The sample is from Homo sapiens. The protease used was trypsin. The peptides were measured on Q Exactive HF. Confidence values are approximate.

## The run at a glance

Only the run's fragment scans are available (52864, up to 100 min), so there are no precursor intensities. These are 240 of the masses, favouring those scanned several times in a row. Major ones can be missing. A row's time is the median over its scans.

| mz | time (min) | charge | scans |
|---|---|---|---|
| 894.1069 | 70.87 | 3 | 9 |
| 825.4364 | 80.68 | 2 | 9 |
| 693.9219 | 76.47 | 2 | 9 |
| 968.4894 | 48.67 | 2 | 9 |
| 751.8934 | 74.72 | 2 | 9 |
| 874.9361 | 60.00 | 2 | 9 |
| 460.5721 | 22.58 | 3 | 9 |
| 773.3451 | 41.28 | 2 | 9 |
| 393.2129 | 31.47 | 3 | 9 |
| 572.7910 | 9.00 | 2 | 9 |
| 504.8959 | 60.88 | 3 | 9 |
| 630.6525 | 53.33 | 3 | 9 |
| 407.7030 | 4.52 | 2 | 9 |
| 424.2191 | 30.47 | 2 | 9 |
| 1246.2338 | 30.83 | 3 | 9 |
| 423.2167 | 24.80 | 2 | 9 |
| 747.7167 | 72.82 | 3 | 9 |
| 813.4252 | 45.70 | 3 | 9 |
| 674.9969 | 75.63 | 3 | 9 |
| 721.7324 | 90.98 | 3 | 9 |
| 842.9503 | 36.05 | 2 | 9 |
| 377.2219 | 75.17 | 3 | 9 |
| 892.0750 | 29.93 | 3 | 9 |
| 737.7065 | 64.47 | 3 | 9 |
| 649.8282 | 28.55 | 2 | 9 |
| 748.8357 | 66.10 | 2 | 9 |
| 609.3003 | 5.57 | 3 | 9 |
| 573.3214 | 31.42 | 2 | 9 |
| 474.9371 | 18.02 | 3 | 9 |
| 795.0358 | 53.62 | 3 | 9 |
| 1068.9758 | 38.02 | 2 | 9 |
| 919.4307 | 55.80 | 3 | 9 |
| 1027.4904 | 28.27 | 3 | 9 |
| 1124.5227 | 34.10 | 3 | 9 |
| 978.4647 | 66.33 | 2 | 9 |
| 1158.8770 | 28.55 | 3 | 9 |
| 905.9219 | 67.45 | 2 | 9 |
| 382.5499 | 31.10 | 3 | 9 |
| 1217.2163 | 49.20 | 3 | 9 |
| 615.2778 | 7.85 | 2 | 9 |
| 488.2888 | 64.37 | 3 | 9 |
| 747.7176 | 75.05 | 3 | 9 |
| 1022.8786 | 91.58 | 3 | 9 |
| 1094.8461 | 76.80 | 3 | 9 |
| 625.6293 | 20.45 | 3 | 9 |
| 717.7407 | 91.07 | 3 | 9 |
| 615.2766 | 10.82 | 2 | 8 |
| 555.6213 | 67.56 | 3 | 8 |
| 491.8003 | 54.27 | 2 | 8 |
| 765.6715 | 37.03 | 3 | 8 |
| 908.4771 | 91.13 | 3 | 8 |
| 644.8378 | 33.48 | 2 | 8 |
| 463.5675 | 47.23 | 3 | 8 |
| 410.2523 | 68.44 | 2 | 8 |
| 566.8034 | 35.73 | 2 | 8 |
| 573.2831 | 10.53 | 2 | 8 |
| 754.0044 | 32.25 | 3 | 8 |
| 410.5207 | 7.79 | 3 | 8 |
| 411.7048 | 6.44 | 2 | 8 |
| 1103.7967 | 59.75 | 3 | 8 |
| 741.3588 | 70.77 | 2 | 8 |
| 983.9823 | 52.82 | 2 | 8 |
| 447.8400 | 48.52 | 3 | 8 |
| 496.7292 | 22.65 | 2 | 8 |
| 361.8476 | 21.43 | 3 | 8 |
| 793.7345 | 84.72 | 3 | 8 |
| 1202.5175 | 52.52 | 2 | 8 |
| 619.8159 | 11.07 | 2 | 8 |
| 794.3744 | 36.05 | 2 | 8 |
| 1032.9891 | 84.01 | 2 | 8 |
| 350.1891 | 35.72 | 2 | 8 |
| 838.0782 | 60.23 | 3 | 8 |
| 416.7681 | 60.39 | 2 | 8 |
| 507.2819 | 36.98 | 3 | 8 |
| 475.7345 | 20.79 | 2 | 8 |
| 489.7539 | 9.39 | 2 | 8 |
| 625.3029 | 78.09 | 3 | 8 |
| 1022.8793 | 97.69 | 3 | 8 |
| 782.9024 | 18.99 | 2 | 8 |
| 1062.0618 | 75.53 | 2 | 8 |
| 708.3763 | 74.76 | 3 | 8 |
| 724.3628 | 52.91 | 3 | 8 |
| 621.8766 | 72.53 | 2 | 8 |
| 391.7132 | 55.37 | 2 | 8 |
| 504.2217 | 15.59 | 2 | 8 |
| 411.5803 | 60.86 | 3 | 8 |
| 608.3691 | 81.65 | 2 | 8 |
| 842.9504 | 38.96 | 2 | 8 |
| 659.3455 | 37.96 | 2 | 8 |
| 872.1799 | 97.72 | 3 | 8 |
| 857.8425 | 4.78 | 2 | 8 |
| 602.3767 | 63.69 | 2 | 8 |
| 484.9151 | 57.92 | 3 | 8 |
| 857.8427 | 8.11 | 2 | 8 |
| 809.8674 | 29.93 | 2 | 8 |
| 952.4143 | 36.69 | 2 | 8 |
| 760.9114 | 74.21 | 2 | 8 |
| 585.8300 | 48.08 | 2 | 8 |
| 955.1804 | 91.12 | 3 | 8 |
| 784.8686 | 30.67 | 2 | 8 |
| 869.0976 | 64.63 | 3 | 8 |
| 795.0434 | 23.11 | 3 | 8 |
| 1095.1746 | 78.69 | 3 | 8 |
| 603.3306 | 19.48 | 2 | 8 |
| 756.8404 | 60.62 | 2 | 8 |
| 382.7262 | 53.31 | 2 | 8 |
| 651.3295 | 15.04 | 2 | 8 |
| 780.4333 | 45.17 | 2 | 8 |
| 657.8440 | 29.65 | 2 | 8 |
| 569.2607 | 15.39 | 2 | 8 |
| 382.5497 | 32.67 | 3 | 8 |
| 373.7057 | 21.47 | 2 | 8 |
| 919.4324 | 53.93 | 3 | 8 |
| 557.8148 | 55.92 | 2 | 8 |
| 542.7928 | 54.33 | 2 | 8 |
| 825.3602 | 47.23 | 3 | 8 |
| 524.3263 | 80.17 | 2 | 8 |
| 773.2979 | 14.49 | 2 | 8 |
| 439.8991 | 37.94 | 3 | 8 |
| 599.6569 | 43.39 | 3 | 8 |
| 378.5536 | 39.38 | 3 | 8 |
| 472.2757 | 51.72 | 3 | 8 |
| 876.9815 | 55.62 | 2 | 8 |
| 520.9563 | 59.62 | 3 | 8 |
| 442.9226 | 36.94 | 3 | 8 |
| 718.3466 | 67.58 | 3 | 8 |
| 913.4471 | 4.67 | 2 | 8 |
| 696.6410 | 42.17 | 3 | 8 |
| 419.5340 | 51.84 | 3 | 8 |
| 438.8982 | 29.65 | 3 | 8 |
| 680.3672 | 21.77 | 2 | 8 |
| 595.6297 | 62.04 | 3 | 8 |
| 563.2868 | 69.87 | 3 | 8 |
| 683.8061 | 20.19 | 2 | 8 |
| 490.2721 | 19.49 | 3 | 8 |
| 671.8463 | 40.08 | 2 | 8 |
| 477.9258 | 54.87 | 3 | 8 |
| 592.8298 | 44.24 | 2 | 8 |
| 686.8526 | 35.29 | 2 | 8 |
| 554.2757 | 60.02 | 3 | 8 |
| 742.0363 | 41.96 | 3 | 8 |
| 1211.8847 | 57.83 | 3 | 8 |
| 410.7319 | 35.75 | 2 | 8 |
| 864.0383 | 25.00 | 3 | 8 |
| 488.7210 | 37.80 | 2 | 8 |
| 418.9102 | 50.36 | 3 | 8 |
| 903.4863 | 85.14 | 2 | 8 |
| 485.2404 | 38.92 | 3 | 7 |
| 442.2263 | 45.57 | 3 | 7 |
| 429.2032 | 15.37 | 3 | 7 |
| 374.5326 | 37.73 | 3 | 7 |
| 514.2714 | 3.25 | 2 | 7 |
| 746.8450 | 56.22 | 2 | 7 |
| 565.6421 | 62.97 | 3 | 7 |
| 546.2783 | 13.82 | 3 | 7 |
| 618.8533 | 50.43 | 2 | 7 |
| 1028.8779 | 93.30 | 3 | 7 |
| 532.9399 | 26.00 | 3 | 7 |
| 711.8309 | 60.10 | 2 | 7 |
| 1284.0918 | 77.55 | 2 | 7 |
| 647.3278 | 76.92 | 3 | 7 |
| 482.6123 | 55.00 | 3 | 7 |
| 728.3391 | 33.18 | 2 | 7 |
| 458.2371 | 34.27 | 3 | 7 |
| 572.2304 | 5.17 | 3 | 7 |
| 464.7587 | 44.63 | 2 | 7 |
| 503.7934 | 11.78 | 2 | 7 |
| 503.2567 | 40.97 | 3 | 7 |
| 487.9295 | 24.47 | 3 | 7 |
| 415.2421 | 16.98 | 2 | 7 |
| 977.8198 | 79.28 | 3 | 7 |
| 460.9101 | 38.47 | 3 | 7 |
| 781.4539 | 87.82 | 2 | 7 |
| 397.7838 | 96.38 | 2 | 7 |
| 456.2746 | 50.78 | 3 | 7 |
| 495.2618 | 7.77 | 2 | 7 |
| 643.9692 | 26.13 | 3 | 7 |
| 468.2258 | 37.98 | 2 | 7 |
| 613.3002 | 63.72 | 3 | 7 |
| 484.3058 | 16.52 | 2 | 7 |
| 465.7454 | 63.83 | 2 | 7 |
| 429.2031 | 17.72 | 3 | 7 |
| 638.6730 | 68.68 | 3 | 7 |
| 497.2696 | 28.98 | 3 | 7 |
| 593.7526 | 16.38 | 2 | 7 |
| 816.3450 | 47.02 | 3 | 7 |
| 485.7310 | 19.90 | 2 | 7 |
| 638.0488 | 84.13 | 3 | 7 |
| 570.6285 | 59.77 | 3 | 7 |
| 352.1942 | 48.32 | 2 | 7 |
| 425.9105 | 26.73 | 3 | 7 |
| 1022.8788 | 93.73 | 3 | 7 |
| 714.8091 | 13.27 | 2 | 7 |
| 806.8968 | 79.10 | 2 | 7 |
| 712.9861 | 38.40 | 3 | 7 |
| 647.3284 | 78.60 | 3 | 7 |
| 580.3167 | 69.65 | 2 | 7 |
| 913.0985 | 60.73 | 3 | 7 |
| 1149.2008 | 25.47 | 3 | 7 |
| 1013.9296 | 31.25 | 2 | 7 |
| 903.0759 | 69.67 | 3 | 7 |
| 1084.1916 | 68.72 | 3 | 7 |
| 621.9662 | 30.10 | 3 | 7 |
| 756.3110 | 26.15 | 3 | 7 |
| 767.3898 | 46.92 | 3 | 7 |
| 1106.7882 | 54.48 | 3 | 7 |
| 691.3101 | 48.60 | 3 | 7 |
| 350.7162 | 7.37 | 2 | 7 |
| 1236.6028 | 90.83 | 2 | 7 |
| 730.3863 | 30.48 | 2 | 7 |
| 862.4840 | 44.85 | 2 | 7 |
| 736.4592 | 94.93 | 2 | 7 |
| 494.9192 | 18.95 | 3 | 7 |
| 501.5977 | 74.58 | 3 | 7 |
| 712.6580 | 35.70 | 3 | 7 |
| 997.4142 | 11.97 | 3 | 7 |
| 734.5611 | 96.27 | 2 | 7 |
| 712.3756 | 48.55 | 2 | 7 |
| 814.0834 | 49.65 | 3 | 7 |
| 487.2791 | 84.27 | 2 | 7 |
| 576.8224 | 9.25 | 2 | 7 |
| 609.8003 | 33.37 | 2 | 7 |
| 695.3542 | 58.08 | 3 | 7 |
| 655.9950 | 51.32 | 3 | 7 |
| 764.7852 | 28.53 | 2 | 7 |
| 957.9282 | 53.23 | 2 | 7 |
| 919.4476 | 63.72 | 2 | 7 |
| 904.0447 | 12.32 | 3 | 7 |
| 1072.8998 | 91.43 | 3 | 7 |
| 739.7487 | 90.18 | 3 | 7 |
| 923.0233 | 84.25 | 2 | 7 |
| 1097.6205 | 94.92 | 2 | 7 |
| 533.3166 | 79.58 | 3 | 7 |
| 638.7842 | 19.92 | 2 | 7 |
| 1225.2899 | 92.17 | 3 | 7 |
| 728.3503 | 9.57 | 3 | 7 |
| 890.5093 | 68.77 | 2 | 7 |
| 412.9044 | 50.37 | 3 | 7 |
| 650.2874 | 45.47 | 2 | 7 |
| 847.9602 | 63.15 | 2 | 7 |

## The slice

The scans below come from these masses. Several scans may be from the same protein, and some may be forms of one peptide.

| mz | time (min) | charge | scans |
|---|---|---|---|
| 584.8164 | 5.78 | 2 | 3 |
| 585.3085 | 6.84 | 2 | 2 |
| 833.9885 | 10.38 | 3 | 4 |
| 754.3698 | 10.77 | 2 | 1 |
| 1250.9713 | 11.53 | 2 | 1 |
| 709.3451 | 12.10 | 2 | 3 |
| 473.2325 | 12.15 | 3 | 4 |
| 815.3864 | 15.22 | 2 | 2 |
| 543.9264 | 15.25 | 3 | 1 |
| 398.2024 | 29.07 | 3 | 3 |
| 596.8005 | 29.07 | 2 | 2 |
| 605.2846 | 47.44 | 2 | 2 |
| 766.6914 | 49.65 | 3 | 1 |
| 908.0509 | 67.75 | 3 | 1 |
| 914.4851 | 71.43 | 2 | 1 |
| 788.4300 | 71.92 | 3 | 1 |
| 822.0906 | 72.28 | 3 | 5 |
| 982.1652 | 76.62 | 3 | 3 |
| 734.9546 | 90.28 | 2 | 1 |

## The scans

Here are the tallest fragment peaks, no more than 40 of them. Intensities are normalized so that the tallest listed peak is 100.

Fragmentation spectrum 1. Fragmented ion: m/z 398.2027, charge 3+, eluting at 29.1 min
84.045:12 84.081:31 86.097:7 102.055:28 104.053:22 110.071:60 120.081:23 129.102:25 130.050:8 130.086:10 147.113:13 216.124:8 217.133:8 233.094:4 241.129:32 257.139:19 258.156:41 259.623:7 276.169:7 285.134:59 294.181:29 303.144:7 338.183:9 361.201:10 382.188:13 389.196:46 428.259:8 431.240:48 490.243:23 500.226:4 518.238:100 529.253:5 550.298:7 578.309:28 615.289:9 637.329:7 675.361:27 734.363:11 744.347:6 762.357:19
Peak annotations:
ion	m/z
y1 +K	147.113
y2 +F	294.181
y3 +H	431.240
y3^2+	216.124
y4 +F	578.309
y5 +P	675.361
y5^2+	338.183
b2 +TR	258.156
b3 +M	389.196
b4 +E	518.238
b4^2+	259.623
b5 +P	615.289
b6 +F	762.357
y1-H2O	129.102
y1-NH3	130.086
y2-H2O	276.169
b2-NH3	241.129
b4-H2O	500.226
b6-H2O	744.347
a3	361.201
a4	490.243
a6	734.363
FH-CO internal	257.139
FH internal	285.134
PFH internal	382.188
PFHF internal	529.253
immonium E-H2O	84.045
immonium K-NH3	84.081
immonium E	102.055
immonium M	104.053
immonium H	110.071
immonium F	120.081
Top candidate: TRMEPFHFK [high, 99%]
From: Plasma protease C1 inhibitor (SERPING1, P05155)

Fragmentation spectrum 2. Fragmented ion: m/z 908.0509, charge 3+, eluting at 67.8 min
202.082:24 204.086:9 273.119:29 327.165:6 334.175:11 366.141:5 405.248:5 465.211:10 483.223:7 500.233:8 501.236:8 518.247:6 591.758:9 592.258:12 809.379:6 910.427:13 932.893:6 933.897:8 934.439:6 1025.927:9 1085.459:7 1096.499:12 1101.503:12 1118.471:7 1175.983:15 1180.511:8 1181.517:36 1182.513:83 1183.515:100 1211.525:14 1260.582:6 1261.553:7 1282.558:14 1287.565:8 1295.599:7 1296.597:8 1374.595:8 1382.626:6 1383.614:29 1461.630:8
Peak annotations:
ion	m/z
y9	1101.503
y10 +W	1287.565
y11 +S	1374.595
y12 +S	1461.630
y15^2+ +GC(+57.02)W	932.893
y16^2+ +W	1025.927
y18^2+ +GQ	1118.471
y19^2+ +D	1175.983
b2 +SN	202.082
b3 +A	273.119
Top candidate: SNAVDGQWGC(+57.02)WSSWSTC(+57.02)DATYKR [fairly high, 90%]
From: Complement component C6 (C6, P13671)
Likely co-fragmented peptide: LGYVTADGETSGSITC(+57.02)GK [z=2] - b3 334.175, y4 465.211, y8 809.379, y9 910.427, y11 1096.499, y12 1211.525, y13 1282.558

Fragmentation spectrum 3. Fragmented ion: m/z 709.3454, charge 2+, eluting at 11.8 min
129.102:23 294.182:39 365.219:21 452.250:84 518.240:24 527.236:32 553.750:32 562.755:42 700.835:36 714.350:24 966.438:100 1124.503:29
Peak annotations:
ion	m/z
y2 +FK	294.182
y3 +A	365.219
y4 +S	452.250
b6	714.350
b8 +HN(+0.98)	966.438
b9^2+ +S	527.236
b10 +A	1124.503
b10^2+	562.755
y1-H2O	129.102
b9-H2O^2+	518.240
b10-H2O^2+	553.750
precursor-NH3^2+	700.835
Top candidate: RSENINHN(+0.98)SAFK [fairly high, 85%] / another sequence or form [very low, 15%]
From: Complement component C6 (C6, P13671)

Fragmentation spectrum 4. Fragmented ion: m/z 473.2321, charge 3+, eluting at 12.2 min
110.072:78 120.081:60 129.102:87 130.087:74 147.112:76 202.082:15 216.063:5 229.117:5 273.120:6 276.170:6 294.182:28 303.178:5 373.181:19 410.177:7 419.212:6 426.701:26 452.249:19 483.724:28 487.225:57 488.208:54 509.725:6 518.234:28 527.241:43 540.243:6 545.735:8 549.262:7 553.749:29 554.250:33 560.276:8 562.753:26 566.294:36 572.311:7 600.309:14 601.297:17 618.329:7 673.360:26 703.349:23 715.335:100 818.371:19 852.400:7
The same neutral mass as scan 3, at another charge and at about the same time. A modification may sit on another residue here, which would move the fragments between the two sites. The peaks in common include scan 3's b9^2+, b10^2+, y2 and y4.
Peak annotations:
ion	m/z
y1 +K	147.112
y2 +F	294.182
y4 +SA	452.249
y5 +N	566.294
y6 +H	703.349
y7 +N(+0.98)	818.371
b3 +RSE	373.181
b4 +N	487.225
b5 +I	600.309
b6 +N(+0.98)	715.335
b7 +H	852.400
b7^2+	426.701
b8^2+ +N	483.724
b9^2+ +S	527.241
b10^2+ +A	562.753
y1-H2O	129.102
y1-NH3	130.087
y2-H2O	276.170
y5-NH3	549.262
b9-H2O^2+	518.234
b10-H2O^2+	553.749
b10-NH3^2+	554.250
a5	572.311
NS internal	202.082
IN(+0.98) internal	229.117
NSA internal	273.120
HNSA internal	410.177
immonium H	110.072
immonium F	120.081
Top candidate: RSENIN(+0.98)HNSAFK [fairly high, 90%] / RSEN(+0.98)INHNSAFK [very low, 10%]
From: Complement component C6 (C6, P13671)

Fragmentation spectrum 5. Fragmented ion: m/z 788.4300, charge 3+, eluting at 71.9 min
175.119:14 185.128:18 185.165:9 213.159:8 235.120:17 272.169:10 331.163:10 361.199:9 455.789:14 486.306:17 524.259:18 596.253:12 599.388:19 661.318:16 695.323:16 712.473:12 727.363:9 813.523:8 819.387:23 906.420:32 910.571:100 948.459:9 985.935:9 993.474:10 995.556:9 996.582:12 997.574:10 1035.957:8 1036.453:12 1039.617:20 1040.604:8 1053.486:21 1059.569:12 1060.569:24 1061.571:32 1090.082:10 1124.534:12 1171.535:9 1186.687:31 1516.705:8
Peak annotations:
ion	m/z
y1 +R	175.119
y2 +P	272.169
y4 +TL	486.306
y5 +L	599.388
y6 +L	712.473
y7 +T	813.523
y8 +P	910.571
y8^2+	455.789
y9 +Q(+0.98)	1039.617
y10 +F	1186.687
y18^2+	1090.082
b2 +AI	185.128
b12^2+	727.363
Top candidate: AIMEKLEM(+15.99)SKFQ(+0.98)PTLLTLPR [medium, 70%] / AIM(+15.99)EKLEMSKFQ(+0.98)PTLLTLPR [very low, 30%]
From: Plasma protease C1 inhibitor (SERPING1, P05155)

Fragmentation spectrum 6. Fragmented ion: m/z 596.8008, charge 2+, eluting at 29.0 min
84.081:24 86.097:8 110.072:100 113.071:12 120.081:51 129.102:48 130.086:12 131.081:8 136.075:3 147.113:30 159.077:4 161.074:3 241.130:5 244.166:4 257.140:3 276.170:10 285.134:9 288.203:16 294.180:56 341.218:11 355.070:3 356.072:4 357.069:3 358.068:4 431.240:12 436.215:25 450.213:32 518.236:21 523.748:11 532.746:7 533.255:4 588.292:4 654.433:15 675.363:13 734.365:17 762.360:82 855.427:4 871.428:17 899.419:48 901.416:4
The same neutral mass as scan 1, at another charge and at about the same time. Recurring here: that scan's b4, b6, y1, y2, y3 and y5.
Peak annotations:
ion	m/z
y1 +K	147.113
y2 +F	294.180
y3 +H	431.240
y5 +PF	675.363
b4	518.236
b6 +PF	762.360
b7 +H	899.419
b7^2+	450.213
b8^2+ +F	523.748
y1-H2O	129.102
y1-NH3	130.086
y2-H2O	276.170
b2-NH3	241.130
a6	734.365
a7	871.428
precursor-NH3^2+	588.292
FH-CO internal	257.140
FH internal	285.134
immonium K-NH3	84.081
immonium H	110.072
immonium F	120.081
Top candidate: TRMEPFHFK [high, 99%]
From: Plasma protease C1 inhibitor (SERPING1, P05155)

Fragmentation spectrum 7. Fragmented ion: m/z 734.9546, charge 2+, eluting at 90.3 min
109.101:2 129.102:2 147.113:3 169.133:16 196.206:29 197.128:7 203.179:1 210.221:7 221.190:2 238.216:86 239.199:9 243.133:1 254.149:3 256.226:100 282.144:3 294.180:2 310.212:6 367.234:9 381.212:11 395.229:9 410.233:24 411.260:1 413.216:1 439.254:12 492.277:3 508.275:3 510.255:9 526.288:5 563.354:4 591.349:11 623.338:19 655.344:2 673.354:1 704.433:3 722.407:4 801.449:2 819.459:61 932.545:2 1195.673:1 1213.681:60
Peak annotations: nothing assigned
Top candidate: no peptide assigned

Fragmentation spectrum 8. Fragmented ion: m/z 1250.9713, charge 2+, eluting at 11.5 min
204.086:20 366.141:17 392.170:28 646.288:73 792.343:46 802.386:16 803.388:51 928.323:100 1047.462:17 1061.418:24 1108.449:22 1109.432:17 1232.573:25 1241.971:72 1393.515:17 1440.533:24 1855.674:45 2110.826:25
Peak annotations:
ion	m/z
y3 +C(+57.02)GR	392.170
y6 +ERD	792.343
y9 +NSD	1108.449
y12 +C(+57.02)GD	1440.533
y16	1855.674
y16^2+	928.323
b5	646.288
b9	1061.418
b12 +C(+57.02)GD	1393.515
precursor-H2O^2+	1241.971
Top candidate: KLEC(+57.02)N(+0.98)GENDC(+57.02)GDNSDERDC(+57.02)GR [fairly high, 90%]
From: Complement component C6 (C6, P13671)

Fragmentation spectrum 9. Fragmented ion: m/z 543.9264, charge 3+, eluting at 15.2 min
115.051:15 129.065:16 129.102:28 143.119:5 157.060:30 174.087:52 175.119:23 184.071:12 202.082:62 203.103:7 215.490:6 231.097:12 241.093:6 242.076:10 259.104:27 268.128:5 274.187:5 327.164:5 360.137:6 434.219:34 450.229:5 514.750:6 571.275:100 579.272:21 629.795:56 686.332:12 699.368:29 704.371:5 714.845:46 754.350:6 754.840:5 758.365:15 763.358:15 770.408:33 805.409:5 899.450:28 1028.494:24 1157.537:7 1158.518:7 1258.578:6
Peak annotations:
ion	m/z
y1 +R	175.119
y2 +V	274.187
y3 +C(+57.02)	434.219
y4 +H	571.275
y5 +K	699.368
y6 +A	770.408
y7 +E	899.450
y7^2+	450.229
y8 +E	1028.494
y8^2+	514.750
y9 +E	1157.537
y9^2+	579.272
y10 +T	1258.578
y10^2+	629.795
y11^2+ +L	686.332
y12^2+ +G	714.845
y13^2+ +S	758.365
b2 +NS	202.082
b3 +G	259.104
b2-H2O	184.071
b3-H2O	241.093
b3-NH3	242.076
a2	174.087
TE-CO internal	203.103
TE internal	231.097
TEE internal	360.137
Top candidate: NSGLTEEEAKHC(+57.02)VR [high, 99%]
From: Complement component C6 (C6, P13671)

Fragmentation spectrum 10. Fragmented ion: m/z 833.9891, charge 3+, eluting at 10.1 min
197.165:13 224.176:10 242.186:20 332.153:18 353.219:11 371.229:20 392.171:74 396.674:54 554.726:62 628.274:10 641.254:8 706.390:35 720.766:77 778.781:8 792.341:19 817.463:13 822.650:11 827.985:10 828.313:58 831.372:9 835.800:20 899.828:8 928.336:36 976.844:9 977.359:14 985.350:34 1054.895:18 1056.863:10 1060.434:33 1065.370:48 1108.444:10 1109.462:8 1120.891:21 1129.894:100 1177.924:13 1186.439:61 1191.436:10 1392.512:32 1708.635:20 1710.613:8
Relative to scan 8, this peptide measures about 0.98 Da lighter. Shared peaks include scan 8's y3, y6, y9 and y16^2+. Moved by the same mass: scan 8's b9 to 1060.434, b12 to 1392.512.
Peak annotations:
ion	m/z
y3 +C(+57.02)GR	392.171
y5^2+ +RD	332.153
y6 +E	792.341
y6^2+	396.674
y9 +NSD	1108.444
y9^2+	554.726
y12^2+ +C(+57.02)GD	720.766
y15^2+ +END	899.828
y16^2+ +G	928.336
y17^2+ +N	985.350
y18^2+ +C(+57.02)	1065.370
y19^2+ +E	1129.894
y20^2+ +L	1186.439
b2 +KL	242.186
b3 +E	371.229
b7	831.372
b9 +ND	1060.434
b12 +C(+57.02)GD	1392.512
b15 +NSD	1708.635
b18^2+ +ERD	1054.895
y17-NH3^2+	976.844
y18-NH3^2+	1056.863
y19-H2O^2+	1120.891
y20-NH3^2+	1177.924
b2-H2O	224.176
b3-H2O	353.219
b5-NH3	628.274
precursor-H2O^3+	827.985
precursor-NH3^3+	828.313
Top candidate: KLEC(+57.02)NGENDC(+57.02)GDNSDERDC(+57.02)GR [high, 99%]
From: Complement component C6 (C6, P13671)

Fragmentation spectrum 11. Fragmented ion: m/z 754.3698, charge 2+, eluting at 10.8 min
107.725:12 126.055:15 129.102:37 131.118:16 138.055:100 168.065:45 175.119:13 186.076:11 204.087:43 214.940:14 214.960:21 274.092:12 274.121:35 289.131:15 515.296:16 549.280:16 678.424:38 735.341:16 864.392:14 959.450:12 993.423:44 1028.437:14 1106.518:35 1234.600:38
Peak annotations:
ion	m/z
y4	549.280
y6 +AD	735.341
y7 +E	864.392
y8 +E	993.423
y9 +I	1106.518
y10 +K	1234.600
b2 +LC(+57.02)	274.121
b4 +KI	515.296
b8	959.450
y1-H2O	129.102
Top candidate: LC(+57.02)KIEEADC(+57.02)KNK [high, 99%]
From: Complement component C6 (C6, P13671)

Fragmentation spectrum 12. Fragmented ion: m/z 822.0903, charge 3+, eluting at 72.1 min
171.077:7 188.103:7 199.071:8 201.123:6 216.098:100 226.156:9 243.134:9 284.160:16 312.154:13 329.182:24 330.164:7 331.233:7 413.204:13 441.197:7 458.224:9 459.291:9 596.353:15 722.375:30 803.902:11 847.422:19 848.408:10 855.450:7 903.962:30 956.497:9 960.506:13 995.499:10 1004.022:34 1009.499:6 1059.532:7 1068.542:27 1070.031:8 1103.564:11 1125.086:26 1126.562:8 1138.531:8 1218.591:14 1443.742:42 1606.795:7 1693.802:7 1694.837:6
Peak annotations:
ion	m/z
y3 +ALK	331.233
y4 +Q	459.291
y5 +H	596.353
y7 +C(+57.02)V	855.450
y8 +T	956.497
y9 +F	1103.564
y10 +D	1218.591
y12 +PK	1443.742
y12^2+	722.375
y13 +Y	1606.795
y13^2+	803.902
y14^2+ +S	847.422
y15^2+ +L	903.962
y16^2+ +I	960.506
y17^2+ +S	1004.022
y18^2+ +E	1068.542
y19^2+ +L	1125.086
b2 +TN	216.098
b3 +L	329.182
b4 +E	458.224
y17-NH3^2+	995.499
y18-H2O^2+	1059.532
b2-NH3	199.071
b3-NH3	312.154
b4-NH3	441.197
a2	188.103
SI internal	201.123
PK internal	226.156
LE internal	243.134
LES internal	330.164
Top candidate: TNLESILSYPKDFTC(+57.02)VHQALK [high, 99%]
From: Plasma protease C1 inhibitor (SERPING1, P05155)

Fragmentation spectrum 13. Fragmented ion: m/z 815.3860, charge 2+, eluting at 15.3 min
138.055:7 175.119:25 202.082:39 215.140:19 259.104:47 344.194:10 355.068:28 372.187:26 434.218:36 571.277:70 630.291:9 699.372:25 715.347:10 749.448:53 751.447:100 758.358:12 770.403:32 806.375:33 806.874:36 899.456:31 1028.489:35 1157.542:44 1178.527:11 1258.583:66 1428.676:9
The same neutral mass as scan 9, at another charge and at about the same time. The peaks in common include that scan's y4, y5, y6, y7, y8, y9, y10 and y13^2+.
Peak annotations:
ion	m/z
y1 +R	175.119
y3 +C(+57.02)V	434.218
y4 +H	571.277
y5 +K	699.372
y6 +A	770.403
y7 +E	899.456
y8 +E	1028.489
y9 +E	1157.542
y10 +T	1258.583
y12 +GL	1428.676
y13^2+ +S	758.358
b2 +NS	202.082
b3 +G	259.104
b4 +L	372.187
b11-H2O	1178.527
a4	344.194
precursor-H2O^2+	806.375
precursor-NH3^2+	806.874
LT internal	215.140
Top candidate: NSGLTEEEAKHC(+57.02)VR [high, 99%]
From: Complement component C6 (C6, P13671)

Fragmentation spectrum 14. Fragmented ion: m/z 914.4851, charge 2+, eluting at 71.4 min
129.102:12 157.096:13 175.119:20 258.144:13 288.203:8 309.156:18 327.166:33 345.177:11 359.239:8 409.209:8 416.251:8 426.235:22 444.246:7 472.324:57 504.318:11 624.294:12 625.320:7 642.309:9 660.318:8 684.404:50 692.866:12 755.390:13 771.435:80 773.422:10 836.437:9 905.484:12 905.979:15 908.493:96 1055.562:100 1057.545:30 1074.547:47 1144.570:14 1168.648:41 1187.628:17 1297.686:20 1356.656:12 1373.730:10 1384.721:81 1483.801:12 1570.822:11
Peak annotations:
ion	m/z
y1 +R	175.119
y2 +I	288.203
y3 +A	359.239
y4 +L	472.324
y6 +PD	684.404
y7 +S	771.435
y8 +H	908.493
y9 +F	1055.562
y10 +I	1168.648
y11 +Q(+0.98)	1297.686
y12 +S	1384.721
y12^2+	692.866
y13 +V	1483.801
y14 +S	1570.822
y15^2+ +T	836.437
b2 +GV	157.096
b3 +T	258.144
b4 +S	345.177
b5 +V	444.246
b7 +SQ(+0.98)	660.318
b11	1144.570
b13 +PD	1356.656
b4-H2O	327.166
b5-H2O	426.235
b7-H2O	642.309
b8-H2O	755.390
a2	129.102
a5	416.251
precursor-H2O^2+	905.484
precursor-NH3^2+	905.979
Top candidate: GVTSVSQ(+0.98)IFHSPDLAIR [high, 99%]
From: Plasma protease C1 inhibitor (SERPING1, P05155)

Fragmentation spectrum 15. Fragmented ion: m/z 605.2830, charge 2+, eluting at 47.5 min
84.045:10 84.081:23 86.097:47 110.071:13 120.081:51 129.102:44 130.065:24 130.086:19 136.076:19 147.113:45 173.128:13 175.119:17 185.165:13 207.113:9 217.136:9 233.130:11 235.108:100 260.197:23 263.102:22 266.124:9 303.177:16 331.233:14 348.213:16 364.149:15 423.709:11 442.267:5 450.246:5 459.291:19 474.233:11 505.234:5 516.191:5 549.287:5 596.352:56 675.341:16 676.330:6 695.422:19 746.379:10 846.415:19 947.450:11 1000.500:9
Against scan 12, this peptide measures about 1254.70 Da lighter. The peaks in common include that scan's y3, y4 and y5.
Peak annotations:
ion	m/z
y1 +K	147.113
y2 +L	260.197
y3 +A	331.233
y4 +Q	459.291
y5 +H	596.352
y6 +V	695.422
y6^2+	348.213
y7 +C(+47.98)	846.415
y7^2+	423.709
y8 +T	947.450
y8^2+	474.233
b2 +DF	263.102
b3 +T	364.149
y1-H2O	129.102
y1-NH3	130.086
y4-NH3	442.267
a2	235.108
HQ internal	266.124
HQAL internal	450.246
immonium Q-NH3	84.045
immonium K-NH3	84.081
immonium L/I	86.097
immonium H	110.071
immonium F	120.081
Top candidate: DFTC(+47.98)VHQALK [fairly high, 90%]
From: Plasma protease C1 inhibitor (SERPING1, P05155)

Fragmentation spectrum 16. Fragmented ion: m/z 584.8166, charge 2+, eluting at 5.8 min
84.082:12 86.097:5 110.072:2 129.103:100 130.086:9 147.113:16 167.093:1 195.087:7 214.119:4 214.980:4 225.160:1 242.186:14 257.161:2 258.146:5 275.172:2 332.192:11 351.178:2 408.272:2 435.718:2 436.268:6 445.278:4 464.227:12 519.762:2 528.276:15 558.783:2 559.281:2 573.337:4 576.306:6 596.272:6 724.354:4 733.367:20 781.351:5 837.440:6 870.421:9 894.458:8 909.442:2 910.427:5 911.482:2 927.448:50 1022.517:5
Peak annotations:
ion	m/z
y1 +K	147.113
y2 +Q	275.172
y3 +G	332.192
y4 +L	445.278
y5 +Q	573.337
y6 +C(+57.02)	733.367
y7 +H	870.421
y7^2+	435.718
y8 +G	927.448
y8^2+	464.227
y9^2+ +K	528.276
b2 +LK	242.186
b4 +GH	436.268
b6 +C(+57.02)Q	724.354
b7 +L	837.440
b8 +G	894.458
b9 +Q	1022.517
y1-H2O	129.103
y1-NH3	130.086
y2-H2O	257.161
y2-NH3	258.146
y8-NH3	910.427
y9-NH3^2+	519.762
b2-NH3	225.160
a4	408.272
precursor-NH3^2+	576.306
GH-CO internal	167.093
GH internal	195.087
immonium K-NH3	84.082
immonium L/I	86.097
immonium H	110.072
Top candidate: LKGHC(+57.02)QLGQK [high, 99%]
From: Complement component C6 (C6, P13671)

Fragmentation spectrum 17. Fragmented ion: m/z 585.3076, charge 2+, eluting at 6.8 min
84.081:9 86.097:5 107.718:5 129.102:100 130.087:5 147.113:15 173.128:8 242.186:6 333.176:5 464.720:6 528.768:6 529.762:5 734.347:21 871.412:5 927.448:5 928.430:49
Relative to scan 16, this peptide measures about 0.98 Da heavier. The peaks in common include that scan's b2 and y1. Shifted by that mass, divided by the ion's charge: that scan's y3 to 333.176, y6 to 734.347, y7 to 871.412, y8 to 928.430, y8^2+ to 464.720.
Peak annotations:
ion	m/z
y1 +K	147.113
y3 +GQ(+0.98)	333.176
y6 +C(+57.02)QL	734.347
y7 +H	871.412
y8 +G	928.430
y8^2+	464.720
y9^2+ +K	528.768
b2 +LK	242.186
y1-H2O	129.102
y1-NH3	130.087
immonium K-NH3	84.081
immonium L/I	86.097
Top candidate: LKGHC(+57.02)QLGQ(+0.98)K [fairly high, 90%] / LKGHC(+57.02)Q(+0.98)LGQK [very low, 5%]
From: Complement component C6 (C6, P13671)

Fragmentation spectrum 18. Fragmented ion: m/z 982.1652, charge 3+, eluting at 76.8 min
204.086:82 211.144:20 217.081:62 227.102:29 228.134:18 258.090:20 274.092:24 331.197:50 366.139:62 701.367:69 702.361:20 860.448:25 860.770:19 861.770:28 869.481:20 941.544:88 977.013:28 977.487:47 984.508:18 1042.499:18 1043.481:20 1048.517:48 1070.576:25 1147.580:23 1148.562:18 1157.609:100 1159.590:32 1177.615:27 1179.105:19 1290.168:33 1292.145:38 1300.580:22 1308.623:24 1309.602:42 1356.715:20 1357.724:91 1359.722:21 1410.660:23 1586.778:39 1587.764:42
Peak annotations:
ion	m/z
y3 +PSK	331.197
y6 +PC(+57.02)I	701.367
y8 +FQ(+0.98)	977.487
y9 +A	1048.517
y10 +V	1147.580
y12 +PL	1357.724
b11	1157.609
b15	1586.778
Top candidate: SVLRPSQFGGQPC(+57.02)TAPLVAFQ(+0.98)PC(+57.02)IPSK isolated at M+1 [fairly high, 85%] / another sequence or form [very low, 15%]
From: Complement component C6 (C6, P13671)

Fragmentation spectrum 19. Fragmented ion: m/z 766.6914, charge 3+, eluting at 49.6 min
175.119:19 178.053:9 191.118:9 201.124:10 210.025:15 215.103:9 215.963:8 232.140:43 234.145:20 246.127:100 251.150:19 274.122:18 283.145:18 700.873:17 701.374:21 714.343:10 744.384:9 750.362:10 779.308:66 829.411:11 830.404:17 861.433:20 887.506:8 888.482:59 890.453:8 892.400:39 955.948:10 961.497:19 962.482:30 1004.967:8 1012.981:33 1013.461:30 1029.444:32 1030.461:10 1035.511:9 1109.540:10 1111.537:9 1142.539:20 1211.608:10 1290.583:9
Peak annotations:
ion	m/z
y1 +R	175.119
y2 +G	232.140
y7	779.308
y8 +I	892.400
y9 +H	1029.444
y10 +L	1142.539
y16^2+	955.948
y17^2+ +N	1012.981
b2 +C(+57.02)L	274.122
a2	246.127
LH internal	251.150
Top candidate: C(+57.02)LNNQ(+0.98)QLHFLHIGSC(+57.02)QDGR [very low, 30%] / C(+57.02)LNNQQ(+0.98)LHFLHIGSC(+57.02)QDGR [very low, 30%] / C(+57.02)LNN(+0.98)QQLHFLHIGSC(+57.02)QDGR [very low, 20%] / another sequence or form [very low, 20%]
From: Complement component C6 (C6, P13671), if the peptide is right

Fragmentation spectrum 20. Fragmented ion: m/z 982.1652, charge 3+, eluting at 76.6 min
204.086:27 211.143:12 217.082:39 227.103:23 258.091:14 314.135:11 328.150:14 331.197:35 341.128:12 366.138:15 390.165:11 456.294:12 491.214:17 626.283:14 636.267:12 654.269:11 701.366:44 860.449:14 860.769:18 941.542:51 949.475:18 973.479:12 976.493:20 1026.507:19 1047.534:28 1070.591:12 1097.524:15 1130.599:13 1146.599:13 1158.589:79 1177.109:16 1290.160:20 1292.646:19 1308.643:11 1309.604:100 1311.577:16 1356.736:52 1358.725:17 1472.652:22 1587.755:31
Peak annotations:
ion	m/z
y3 +PSK	331.197
y6 +PC(+57.02)I	701.366
y8 +FQ	976.493
y9 +A	1047.534
y10 +V	1146.599
y12 +PL	1356.736
b4	456.294
b11	1158.589
b15	1587.755
a11	1130.599
Top candidate: SVLRPSQFGGQ(+0.98)PC(+57.02)TAPLVAFQPC(+57.02)IPSK isolated at M+1 [low, 45%] / SVLRPSQ(+0.98)FGGQPC(+57.02)TAPLVAFQPC(+57.02)IPSK isolated at M+1 [low, 45%]
From: Complement component C6 (C6, P13671)

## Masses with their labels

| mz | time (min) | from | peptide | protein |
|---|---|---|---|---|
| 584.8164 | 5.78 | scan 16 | LKGHC(+57.02)QLGQK | C6 |
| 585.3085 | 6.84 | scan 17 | LKGHC(+57.02)QLGQ(+0.98)K (site uncertain) | C6 |
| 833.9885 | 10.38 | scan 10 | KLEC(+57.02)NGENDC(+57.02)GDNSDERDC(+57.02)GR | C6 |
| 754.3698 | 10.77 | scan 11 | LC(+57.02)KIEEADC(+57.02)KNK | C6 |
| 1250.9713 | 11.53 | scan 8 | KLEC(+57.02)N(+0.98)GENDC(+57.02)GDNSDERDC(+57.02)GR | C6 |
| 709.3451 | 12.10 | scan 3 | RSENINHN(+0.98)SAFK | C6 |
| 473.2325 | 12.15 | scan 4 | RSENIN(+0.98)HNSAFK (site uncertain) | C6 |
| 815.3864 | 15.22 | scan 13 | NSGLTEEEAKHC(+57.02)VR | C6 |
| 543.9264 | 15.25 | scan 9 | NSGLTEEEAKHC(+57.02)VR | C6 |
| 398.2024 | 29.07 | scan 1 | TRMEPFHFK | SERPING1 |
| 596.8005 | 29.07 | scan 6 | TRMEPFHFK | SERPING1 |
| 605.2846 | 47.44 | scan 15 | DFTC(+47.98)VHQALK | SERPING1 |
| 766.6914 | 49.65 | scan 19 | C(+57.02)LNNQ(+0.98)QLHFLHIGSC(+57.02)QDGR (only a guess) | C6, if the peptide is right |
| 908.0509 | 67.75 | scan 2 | SNAVDGQWGC(+57.02)WSSWSTC(+57.02)DATYKR | C6 |
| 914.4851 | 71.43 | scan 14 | GVTSVSQ(+0.98)IFHSPDLAIR | SERPING1 |
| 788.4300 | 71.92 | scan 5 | AIMEKLEM(+15.99)SKFQ(+0.98)PTLLTLPR (site uncertain) | SERPING1 |
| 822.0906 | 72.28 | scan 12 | TNLESILSYPKDFTC(+57.02)VHQALK | SERPING1 |
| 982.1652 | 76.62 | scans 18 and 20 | SVLRPSQFGGQPC(+57.02)TAPLVAFQ(+0.98)PC(+57.02)IPSK isolated at M+1 | C6 |
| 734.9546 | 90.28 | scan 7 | no label | - |

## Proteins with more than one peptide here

- Scans 1, 5, 6, 12, 14 and 15: 5 peptides of Plasma protease C1 inhibitor (SERPING1, P05155). These scans cover residues 191-211, 217-233, 308-316 and 381-400 of its 500 residues.
- Scans 2, 3, 4, 8, 9, 10, 11, 13, 16, 17, 18 and 20: 7 peptides of Complement component C6 (C6, P13671). These scans cover residues 105-143, 155-175, 289-300, 388-401, 561-583 and 769-778 of its 934 residues. Scan 19 may belong here too.